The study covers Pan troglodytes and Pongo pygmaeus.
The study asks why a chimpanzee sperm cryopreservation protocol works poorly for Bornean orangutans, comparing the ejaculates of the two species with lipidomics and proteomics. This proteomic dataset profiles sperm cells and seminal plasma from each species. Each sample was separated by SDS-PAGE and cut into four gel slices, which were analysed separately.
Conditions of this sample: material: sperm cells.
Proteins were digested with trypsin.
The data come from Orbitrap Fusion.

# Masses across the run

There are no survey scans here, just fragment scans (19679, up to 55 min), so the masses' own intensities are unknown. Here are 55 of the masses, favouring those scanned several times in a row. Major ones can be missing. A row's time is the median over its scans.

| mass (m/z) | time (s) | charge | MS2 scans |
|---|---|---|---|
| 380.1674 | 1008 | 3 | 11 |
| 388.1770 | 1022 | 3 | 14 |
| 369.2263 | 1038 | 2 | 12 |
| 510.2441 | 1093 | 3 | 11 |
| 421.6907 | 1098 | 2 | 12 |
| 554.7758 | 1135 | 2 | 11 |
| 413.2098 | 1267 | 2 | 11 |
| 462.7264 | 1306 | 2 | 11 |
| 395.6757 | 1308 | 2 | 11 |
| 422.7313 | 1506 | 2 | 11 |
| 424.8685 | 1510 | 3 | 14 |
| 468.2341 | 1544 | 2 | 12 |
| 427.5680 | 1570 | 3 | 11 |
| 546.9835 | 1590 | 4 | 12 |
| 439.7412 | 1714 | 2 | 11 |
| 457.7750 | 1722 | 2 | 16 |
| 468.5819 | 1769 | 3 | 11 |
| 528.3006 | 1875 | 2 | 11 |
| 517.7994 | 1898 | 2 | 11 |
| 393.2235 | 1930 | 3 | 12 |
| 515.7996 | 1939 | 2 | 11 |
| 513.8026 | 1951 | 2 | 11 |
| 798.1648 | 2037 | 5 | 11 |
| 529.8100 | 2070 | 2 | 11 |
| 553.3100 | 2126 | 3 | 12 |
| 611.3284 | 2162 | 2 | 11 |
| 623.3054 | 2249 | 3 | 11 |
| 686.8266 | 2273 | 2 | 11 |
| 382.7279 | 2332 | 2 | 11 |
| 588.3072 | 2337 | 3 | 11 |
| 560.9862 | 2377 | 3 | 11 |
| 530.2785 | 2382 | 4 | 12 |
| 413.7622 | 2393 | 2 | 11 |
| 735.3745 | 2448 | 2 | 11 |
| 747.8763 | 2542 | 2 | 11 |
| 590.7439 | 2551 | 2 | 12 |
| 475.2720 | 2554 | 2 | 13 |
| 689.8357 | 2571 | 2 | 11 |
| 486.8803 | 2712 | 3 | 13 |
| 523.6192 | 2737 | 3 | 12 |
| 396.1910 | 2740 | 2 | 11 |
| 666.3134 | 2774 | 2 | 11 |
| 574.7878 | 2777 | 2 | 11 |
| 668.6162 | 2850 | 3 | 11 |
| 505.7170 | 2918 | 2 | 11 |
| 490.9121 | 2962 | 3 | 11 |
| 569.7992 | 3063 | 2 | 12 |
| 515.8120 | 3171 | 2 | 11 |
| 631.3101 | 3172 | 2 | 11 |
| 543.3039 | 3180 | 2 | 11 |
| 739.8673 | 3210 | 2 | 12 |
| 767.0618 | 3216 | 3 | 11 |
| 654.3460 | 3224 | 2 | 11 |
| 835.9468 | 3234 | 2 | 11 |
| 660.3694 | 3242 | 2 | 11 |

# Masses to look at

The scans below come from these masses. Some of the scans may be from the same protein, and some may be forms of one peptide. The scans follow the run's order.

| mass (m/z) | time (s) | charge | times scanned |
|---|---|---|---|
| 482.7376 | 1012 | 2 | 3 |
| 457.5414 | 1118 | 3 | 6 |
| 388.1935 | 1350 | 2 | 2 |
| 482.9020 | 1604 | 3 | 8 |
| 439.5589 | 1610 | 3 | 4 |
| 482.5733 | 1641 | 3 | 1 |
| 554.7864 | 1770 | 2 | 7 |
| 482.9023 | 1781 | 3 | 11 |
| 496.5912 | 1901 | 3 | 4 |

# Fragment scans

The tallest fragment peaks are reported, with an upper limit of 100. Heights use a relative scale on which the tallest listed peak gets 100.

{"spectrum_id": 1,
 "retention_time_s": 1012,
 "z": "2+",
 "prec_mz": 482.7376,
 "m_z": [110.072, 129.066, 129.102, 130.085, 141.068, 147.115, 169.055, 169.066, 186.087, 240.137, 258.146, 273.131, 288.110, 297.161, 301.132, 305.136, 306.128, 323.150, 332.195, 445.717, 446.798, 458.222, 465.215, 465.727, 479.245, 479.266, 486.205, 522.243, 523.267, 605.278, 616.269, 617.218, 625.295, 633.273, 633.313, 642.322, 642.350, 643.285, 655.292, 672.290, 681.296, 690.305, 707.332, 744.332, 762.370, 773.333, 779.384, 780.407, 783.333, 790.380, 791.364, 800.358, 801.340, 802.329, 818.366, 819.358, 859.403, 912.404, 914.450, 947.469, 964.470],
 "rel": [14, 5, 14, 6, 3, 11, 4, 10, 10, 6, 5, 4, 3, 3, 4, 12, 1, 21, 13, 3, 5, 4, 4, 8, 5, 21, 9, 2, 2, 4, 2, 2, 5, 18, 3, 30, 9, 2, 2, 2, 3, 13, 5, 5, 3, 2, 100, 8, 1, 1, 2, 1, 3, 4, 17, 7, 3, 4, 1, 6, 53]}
Best match: GQHYFGQK - near certain
What each peak is: 779.384 y6, 964.470 prec, 642.322 y5, 323.150 b3, 479.266 y4, 633.273 b5, 818.366 b7, 129.102 y1-H2O, 110.072 imm(H), 690.305 b6, 332.195 y3, 305.136 b3-H2O, 147.115 y1, 186.087 b2, 486.205 b4, 240.137 y4^2, 130.085 y1-NH3, 258.146 y2-NH3, 625.295 y5-NH3, 301.132 internal HY, 458.222 a4, 762.370 y6-NH3, 801.340 b7-NH3, 445.717 y7-NH3^2, 672.290 b6-H2O, 306.128 b3-NH3, 800.358 b7-H2O

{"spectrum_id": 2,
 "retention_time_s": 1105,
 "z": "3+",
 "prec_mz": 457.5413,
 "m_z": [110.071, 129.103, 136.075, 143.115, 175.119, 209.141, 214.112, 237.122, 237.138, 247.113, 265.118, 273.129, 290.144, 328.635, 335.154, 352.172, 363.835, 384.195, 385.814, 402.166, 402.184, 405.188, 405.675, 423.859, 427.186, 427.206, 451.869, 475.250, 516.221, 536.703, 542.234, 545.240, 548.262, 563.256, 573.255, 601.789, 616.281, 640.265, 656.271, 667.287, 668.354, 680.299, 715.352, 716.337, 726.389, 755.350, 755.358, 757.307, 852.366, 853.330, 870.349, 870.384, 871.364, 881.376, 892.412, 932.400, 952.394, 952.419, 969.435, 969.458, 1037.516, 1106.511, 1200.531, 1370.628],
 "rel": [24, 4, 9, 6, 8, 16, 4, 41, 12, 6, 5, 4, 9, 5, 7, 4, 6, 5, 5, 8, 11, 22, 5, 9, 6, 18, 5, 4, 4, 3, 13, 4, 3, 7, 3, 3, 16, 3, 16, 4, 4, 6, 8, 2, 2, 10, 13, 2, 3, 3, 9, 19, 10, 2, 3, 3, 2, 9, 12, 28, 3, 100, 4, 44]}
Best match: TYHVDVNDHDR - near certain
What each peak is: 1106.511 y9, 237.122 a2, 110.071 imm(H), 870.384 y7, 427.206 y3, 616.281 b5, 656.271 y5, 542.234 y4, 969.435 y8, 402.184 b3, 755.350 y6, 290.144 y2, 423.859 y10^3, 136.075 imm(Y), 952.419 y8-NH3, 175.119 y1, 715.352 b6, 247.113 b2-H2O, 451.869 prec-NH3^3, 265.118 b2, 328.635 y5^2, 545.240 y9-NH3^2, 852.366 y7-H2O, 853.330 y7-NH3

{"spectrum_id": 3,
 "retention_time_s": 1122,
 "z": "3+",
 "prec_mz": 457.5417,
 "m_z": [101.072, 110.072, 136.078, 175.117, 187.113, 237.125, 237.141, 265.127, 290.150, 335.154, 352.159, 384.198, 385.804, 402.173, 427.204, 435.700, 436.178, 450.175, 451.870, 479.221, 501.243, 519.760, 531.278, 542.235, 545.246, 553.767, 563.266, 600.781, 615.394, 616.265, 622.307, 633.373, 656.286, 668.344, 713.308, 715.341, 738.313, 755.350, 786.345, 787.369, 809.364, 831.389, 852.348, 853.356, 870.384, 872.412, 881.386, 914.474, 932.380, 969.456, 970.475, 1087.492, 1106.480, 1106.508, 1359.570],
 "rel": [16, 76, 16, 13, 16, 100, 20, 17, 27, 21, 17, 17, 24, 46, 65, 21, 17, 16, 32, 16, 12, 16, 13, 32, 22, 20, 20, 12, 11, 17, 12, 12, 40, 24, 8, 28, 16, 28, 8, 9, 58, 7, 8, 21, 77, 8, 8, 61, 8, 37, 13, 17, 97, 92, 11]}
The same precursor as scan 2 and at about the same time. The peaks in common include scan 2's y2, y3, y4, y5, y6, y7, y8 and y9.
Best match: TYHVDVNDHDR - near certain
What each peak is: 237.125 a2, 1106.508 y9, 870.384 y7, 110.072 imm(H), 427.204 y3, 402.173 b3, 656.286 y5, 969.456 y8, 451.870 prec-NH3^3, 542.235 y4, 715.341 b6, 755.350 y6, 290.150 y2, 545.246 y9-NH3^2, 435.700 y7^2, 853.356 y7-NH3, 616.265 b5, 136.078 imm(Y), 738.313 y6-NH3, 175.117 y1, 501.243 b4, 852.348 y7-H2O

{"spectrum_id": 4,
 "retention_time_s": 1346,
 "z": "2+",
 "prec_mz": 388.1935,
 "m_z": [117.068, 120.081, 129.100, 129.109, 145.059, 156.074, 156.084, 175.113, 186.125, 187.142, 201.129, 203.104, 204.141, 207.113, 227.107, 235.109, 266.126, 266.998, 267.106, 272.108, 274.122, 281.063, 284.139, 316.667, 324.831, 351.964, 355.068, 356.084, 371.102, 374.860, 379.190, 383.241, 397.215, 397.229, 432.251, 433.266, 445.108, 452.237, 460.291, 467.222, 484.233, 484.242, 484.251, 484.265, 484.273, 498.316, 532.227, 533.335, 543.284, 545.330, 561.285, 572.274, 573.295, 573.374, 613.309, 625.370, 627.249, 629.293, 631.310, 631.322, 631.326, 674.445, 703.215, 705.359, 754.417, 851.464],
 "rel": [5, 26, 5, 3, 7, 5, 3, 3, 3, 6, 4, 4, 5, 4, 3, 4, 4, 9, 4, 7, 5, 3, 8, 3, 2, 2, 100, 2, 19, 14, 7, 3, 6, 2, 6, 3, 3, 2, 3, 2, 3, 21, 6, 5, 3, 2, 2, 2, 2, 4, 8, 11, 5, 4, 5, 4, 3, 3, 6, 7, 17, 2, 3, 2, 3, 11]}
Best match: GSFSIQH - near certain
What each peak is: 120.081 imm(F), 284.139 y2, 145.059 b2, 631.322 y5, 379.190 prec-H2O^2, 397.215 y3, 484.251 y4, 274.122 b3-H2O, 613.309 y5-H2O, 156.074 y1, 117.068 a2, 267.106 y2-NH3, 467.222 y4-NH3

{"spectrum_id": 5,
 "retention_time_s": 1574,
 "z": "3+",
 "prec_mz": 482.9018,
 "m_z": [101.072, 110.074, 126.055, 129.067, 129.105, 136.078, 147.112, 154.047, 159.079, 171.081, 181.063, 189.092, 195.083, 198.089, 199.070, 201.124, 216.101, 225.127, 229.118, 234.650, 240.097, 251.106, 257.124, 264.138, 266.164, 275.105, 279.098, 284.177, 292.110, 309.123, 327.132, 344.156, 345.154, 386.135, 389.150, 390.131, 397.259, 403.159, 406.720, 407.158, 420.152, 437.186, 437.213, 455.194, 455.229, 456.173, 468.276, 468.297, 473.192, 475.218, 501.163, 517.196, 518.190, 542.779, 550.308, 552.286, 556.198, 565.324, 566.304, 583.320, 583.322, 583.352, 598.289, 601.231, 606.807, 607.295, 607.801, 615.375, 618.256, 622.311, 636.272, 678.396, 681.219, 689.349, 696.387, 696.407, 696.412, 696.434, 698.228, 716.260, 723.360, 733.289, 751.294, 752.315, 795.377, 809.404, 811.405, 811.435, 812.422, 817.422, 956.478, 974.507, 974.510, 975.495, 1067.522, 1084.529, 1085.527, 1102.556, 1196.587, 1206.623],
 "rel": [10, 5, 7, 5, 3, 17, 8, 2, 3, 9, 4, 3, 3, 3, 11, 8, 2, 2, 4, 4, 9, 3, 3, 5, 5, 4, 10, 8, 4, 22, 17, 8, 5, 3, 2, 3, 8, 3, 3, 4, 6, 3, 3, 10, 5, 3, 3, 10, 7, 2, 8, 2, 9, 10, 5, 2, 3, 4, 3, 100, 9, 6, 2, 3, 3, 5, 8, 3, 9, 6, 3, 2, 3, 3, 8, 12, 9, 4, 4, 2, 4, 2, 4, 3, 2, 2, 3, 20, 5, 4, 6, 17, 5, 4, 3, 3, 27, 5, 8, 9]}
Best match: ESQQYDLN(deam)ALHK - near certain
What each peak is: 583.320 y5, 1085.527 y9-NH3, 811.435 y7, 327.132 b3-H2O, 136.078 imm(Y), 974.507 y8, 696.407 y6, 199.070 b2-H2O, 279.098 internal YD, 468.297 y4, 455.194 b4-H2O, 101.072 imm(Q), 542.779 y9-H2O^2, 618.256 b5-H2O, 397.259 y3, 284.177 y2, 344.156 internal SQQ, 201.124 internal DL-CO, 147.112 y1, 473.192 b4, 956.478 y8-H2O, 1102.556 y9, 266.164 y2-H2O, 110.074 imm(H), 607.295 y10-NH3^2, 407.158 internal QYD, 751.294 b6, 229.118 internal DL, 234.650 y4^2, 1084.529 y9-H2O, 636.272 b5, 198.089 internal SQ-H2O, 566.304 y5-NH3, 251.106 internal YD-CO, 257.124 internal QQ, 129.105 y1-H2O, 456.173 b4-NH3, 606.807 y10-H2O^2, 733.289 b6-H2O, 216.101 internal SQ

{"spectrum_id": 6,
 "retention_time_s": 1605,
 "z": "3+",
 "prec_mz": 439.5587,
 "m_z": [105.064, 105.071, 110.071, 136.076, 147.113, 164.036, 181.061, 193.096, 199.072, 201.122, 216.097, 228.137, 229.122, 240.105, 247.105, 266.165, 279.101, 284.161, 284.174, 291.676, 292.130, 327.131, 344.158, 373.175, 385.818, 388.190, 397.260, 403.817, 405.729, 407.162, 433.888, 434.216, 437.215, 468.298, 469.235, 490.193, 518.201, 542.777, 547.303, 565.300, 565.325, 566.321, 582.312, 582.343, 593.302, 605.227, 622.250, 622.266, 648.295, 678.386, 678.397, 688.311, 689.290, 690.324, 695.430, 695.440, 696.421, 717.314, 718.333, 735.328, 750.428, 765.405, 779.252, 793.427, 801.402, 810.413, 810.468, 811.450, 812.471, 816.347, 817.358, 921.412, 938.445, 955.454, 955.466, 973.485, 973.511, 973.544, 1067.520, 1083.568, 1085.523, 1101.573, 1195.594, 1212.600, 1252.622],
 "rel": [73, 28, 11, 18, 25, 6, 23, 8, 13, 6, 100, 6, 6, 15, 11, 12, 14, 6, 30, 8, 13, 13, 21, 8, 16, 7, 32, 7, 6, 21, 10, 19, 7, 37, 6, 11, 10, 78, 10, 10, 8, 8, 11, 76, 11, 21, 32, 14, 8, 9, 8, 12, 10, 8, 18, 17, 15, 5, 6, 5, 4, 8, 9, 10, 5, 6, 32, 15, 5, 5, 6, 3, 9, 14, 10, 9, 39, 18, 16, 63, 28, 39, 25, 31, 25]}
Against scan 5, the neutral mass is about 130.03 Da lighter. Recurring here: scan 5's y1, y2, y3 and y4.
Best match: SQQYDLNALHK - near certain
What each peak is: 216.097 b2, 542.777 y9-NH3^2, 582.343 y5, 1083.568 y9-H2O, 1101.573 y9, 973.511 y8, 468.298 y4, 622.250 b5, 397.260 y3, 1212.600 y10-NH3, 284.174 y2, 147.113 y1, 605.227 b5-NH3, 344.158 b3, 136.076 imm(Y), 695.430 y6, 279.101 internal YD, 292.130 internal QY, 327.131 b3-NH3, 199.072 b2-NH3, 266.165 y2-H2O, 110.071 imm(H), 490.193 b4-NH3, 565.300 y5-NH3, 433.888 prec-NH3^3, 793.427 y7-NH3, 291.676 y5^2, 678.397 y6-NH3, 228.137 internal LN, 405.729 y7^2, 717.314 b6-H2O, 735.328 b6

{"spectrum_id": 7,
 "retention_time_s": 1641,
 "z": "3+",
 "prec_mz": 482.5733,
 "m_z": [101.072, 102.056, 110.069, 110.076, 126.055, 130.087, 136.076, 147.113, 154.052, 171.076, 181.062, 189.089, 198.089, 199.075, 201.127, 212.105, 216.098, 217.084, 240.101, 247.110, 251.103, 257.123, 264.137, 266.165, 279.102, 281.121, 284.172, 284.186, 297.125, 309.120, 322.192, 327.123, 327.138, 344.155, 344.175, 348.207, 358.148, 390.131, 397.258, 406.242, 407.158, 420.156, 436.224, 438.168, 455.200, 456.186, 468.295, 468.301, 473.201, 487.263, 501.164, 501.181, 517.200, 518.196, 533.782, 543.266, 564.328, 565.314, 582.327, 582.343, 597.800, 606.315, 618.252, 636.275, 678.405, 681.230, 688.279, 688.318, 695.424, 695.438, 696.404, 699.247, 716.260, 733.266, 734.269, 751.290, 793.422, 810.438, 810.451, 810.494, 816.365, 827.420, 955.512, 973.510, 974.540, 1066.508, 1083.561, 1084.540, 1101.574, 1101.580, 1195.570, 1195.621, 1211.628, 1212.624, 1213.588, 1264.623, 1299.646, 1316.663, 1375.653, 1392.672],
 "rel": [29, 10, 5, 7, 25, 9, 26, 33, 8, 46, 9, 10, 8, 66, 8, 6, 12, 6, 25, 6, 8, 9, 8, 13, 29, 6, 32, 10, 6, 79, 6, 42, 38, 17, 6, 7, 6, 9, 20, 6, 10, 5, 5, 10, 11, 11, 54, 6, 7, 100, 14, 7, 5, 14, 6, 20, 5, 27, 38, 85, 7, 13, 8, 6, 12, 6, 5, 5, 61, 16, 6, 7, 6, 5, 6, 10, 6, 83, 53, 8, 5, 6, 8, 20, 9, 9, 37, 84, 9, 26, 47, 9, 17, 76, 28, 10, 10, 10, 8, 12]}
Relative to scan 5, this peptide measures about 0.99 Da lighter. Shared peaks include that scan's b4, b6, y1, y2, y3 and y4. Shifted by that mass: that scan's y5 to 582.343, y6 to 695.424, y7 to 810.451, y8 to 973.510, y9 to 1101.574.
Best match: ESQQYDLNALHK - near certain
What each peak is: 487.263 y8^2, 582.343 y5, 1084.540 y9-NH3, 1212.624 y10-NH3, 199.075 b2-H2O, 695.424 y6, 468.295 y4, 810.451 y7, 1083.561 y9-H2O, 147.113 y1, 284.172 y2, 101.072 imm(Q), 565.314 y5-NH3, 136.076 imm(Y), 397.258 y3, 973.510 y8, 1211.628 y10-H2O, 344.155 internal SQQ, 606.315 y10-H2O^2, 216.098 internal SQ, 678.405 y6-NH3, 407.158 internal QYD, 751.290 b6, 102.056 a1, 189.089 a2, 1316.663 y11, 1299.646 y11-NH3, 130.087 y1-NH3, 1101.574 y9, 618.252 b5-H2O, 955.512 y8-H2O, 198.089 internal SQ-H2O, 473.201 b4, 322.192 internal ALH, 217.084 b2, 793.422 y7-NH3, 734.269 b6-NH3, 110.069 imm(H)

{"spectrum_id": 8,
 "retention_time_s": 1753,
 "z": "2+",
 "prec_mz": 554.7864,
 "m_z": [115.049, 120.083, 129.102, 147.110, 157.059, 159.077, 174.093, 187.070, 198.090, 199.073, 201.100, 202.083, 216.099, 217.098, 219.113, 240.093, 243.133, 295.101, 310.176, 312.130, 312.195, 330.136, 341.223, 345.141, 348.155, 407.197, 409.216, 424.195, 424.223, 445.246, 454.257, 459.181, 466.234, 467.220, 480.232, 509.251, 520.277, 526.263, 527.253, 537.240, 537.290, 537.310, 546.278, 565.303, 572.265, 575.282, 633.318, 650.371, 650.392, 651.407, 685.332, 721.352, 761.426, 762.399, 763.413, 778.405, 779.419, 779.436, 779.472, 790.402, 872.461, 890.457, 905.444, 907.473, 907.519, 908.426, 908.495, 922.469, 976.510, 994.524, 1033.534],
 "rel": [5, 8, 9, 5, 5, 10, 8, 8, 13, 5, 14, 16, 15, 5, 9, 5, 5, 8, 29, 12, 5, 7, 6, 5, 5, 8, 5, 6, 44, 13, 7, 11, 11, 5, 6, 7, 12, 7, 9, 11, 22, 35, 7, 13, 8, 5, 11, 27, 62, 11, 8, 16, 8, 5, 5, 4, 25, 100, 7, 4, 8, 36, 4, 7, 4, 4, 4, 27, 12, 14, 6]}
Best match: GGSQELLNYK - near certain
What each peak is: 779.436 y6, 650.392 y5, 424.223 y3, 890.457 y7-NH3, 537.310 y4, 310.176 y2, 202.083 b3, 216.099 internal SQ, 994.524 y8, 445.246 y7-H2O^2, 312.130 b4-H2O, 520.277 y4-NH3, 976.510 y8-H2O, 459.181 b5, 129.102 y1-H2O, 407.197 y3-NH3, 572.265 b6, 761.426 y6-H2O, 907.473 y7, 330.136 b4, 546.278 prec-NH3^2, 1033.534 y9-H2O, 147.110 y1, 115.049 b2, 345.141 internal SQE, 762.399 y6-NH3, 243.133 internal EL

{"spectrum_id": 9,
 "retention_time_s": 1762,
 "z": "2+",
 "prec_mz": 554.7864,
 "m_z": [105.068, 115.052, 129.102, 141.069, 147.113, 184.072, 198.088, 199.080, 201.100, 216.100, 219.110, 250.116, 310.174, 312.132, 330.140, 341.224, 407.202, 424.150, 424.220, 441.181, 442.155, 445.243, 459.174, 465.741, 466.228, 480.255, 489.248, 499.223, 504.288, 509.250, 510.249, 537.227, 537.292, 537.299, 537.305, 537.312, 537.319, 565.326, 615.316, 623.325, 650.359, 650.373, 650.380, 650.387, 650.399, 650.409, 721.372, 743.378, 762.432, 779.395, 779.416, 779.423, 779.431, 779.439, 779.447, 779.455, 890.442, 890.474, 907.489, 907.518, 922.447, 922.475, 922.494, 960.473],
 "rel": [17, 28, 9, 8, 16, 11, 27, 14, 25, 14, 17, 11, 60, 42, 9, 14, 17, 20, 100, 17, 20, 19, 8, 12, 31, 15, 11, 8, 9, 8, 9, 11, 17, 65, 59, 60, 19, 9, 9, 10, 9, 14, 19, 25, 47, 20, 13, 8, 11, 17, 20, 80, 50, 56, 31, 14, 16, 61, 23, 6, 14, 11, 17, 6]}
Same precursor as scan 8 and at about the same time. The peaks in common include that scan's b4, y1, y2, y3, y4, y5, y6 and y7.
Best match: GGSQELLNYK - near certain
What each peak is: 424.220 y3, 310.174 y2, 537.305 y4, 779.431 y6, 312.132 b4-H2O, 115.052 b2, 650.387 y5, 907.489 y7, 442.155 b5-NH3, 445.243 y7-H2O^2, 147.113 y1, 184.072 b3-H2O, 489.248 y8-NH3^2, 330.140 b4, 129.102 y1-H2O

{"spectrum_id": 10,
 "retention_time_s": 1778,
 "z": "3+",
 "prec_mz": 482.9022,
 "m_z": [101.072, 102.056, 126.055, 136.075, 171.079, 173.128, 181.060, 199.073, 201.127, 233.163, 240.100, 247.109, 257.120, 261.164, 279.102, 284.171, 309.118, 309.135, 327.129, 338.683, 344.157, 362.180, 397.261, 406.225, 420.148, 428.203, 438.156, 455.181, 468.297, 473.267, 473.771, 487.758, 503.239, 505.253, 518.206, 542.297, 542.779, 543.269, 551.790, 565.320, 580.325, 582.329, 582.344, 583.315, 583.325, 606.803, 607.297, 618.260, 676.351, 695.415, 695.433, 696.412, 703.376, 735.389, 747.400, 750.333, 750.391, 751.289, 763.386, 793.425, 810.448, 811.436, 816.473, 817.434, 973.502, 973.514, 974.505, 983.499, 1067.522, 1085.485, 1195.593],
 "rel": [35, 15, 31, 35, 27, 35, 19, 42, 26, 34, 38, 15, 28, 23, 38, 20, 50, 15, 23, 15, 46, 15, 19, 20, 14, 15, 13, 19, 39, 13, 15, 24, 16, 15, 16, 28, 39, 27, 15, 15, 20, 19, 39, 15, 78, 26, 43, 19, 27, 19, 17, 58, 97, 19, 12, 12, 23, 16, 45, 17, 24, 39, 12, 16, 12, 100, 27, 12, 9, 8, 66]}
The same precursor as scan 5, but 3 min later. Recurring here: scan 5's b6, y2, y3, y4, y5, y6, y7 and y8.
Best match: ESQQYDLN(deam)ALHK - very likely
What each peak is: 696.412 y6, 607.297 y10-NH3^2, 199.073 b2-H2O, 542.779 y9-H2O^2, 468.297 y4, 811.436 y7, 101.072 imm(Q), 136.075 imm(Y), 543.269 y9-NH3^2, 974.505 y8, 606.803 y10-H2O^2, 487.758 y8^2, 327.129 b3-H2O, 284.171 y2, 406.225 y7^2, 397.261 y3, 618.260 b5-H2O, 455.181 b4-H2O, 793.425 y7-H2O, 751.289 b6, 102.056 a1, 551.790 y9^2, 583.315 y5

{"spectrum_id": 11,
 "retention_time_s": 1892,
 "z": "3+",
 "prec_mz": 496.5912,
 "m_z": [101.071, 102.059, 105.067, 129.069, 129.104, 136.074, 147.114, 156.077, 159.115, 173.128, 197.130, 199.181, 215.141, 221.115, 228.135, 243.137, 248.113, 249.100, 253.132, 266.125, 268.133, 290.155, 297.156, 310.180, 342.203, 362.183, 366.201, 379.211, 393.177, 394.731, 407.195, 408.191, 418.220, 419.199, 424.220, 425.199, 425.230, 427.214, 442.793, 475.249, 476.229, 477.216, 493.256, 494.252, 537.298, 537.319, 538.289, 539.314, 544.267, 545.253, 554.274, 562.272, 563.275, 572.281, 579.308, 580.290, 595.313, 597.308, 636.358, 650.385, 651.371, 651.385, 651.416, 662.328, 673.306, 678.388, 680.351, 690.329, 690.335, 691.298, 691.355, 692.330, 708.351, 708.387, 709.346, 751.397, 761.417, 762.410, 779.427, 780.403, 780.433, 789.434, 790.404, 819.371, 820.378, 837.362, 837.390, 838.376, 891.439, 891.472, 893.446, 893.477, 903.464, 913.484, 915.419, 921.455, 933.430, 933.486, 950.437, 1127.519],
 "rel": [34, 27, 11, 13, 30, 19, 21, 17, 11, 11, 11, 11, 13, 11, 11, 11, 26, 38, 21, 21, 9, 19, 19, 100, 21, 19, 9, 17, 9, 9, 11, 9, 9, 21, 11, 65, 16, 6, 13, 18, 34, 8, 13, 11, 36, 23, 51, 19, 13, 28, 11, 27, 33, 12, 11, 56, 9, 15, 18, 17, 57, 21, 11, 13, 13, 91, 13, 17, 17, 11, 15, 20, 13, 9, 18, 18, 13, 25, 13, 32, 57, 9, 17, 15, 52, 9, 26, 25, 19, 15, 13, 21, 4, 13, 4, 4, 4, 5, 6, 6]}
Best match: QHLGGSQELLN(deam)YK - very likely
What each peak is: 310.180 y2, 425.199 y3, 651.371 y5, 580.290 b6, 820.378 b8-NH3, 538.289 y4, 249.100 b2-NH3, 476.229 b5-NH3, 101.071 a1, 780.403 y6, 129.104 y1-H2O, 562.272 b6-H2O, 837.390 b8, 248.113 b2-H2O, 762.410 y6-H2O, 147.114 y1, 342.203 internal LLN(deam), 419.199 b8^2, 266.125 b2, 891.439 y7-NH3, 136.074 imm(Y), 362.183 b3-NH3, 475.249 b5-H2O, 379.211 b3, 690.329 b7-H2O, 819.371 b8-H2O, 680.351 y12^2, 662.328 b12-H2O^2, 708.351 b7, 215.141 internal EL-CO, 493.256 b5, 228.135 internal LGG, 243.137 internal EL, 407.195 y3-H2O, 418.220 b4-H2O, 933.430 b9-NH3

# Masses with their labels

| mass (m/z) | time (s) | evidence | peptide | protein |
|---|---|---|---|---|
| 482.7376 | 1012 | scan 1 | GQHYFGQK | SEMG2 |
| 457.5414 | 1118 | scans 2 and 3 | TYHVDVNDHDR | SEMG2 |
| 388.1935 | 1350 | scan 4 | GSFSIQH | SEMG2 |
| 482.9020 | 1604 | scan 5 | ESQQYDLN(deam)ALHK | SEMG2 |
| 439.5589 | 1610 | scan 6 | SQQYDLNALHK | SEMG2 |
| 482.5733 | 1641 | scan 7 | ESQQYDLNALHK | SEMG2 |
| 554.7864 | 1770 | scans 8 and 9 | GGSQELLNYK | SEMG2 |
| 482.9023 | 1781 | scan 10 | ESQQYDLN(deam)ALHK | SEMG2 |
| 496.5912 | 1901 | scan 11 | QHLGGSQELLN(deam)YK | SEMG2 |

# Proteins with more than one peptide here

- Scans 1, 2, 3, 4, 5, 6, 7, 8, 9, 10 and 11: 7 peptides of Semenogelin-2 (SEMG2, P0C7A5, Pongo pygmaeus). These scans cover residues 45-52, 61-78, 81-92 and 98-110 of its 581 residues.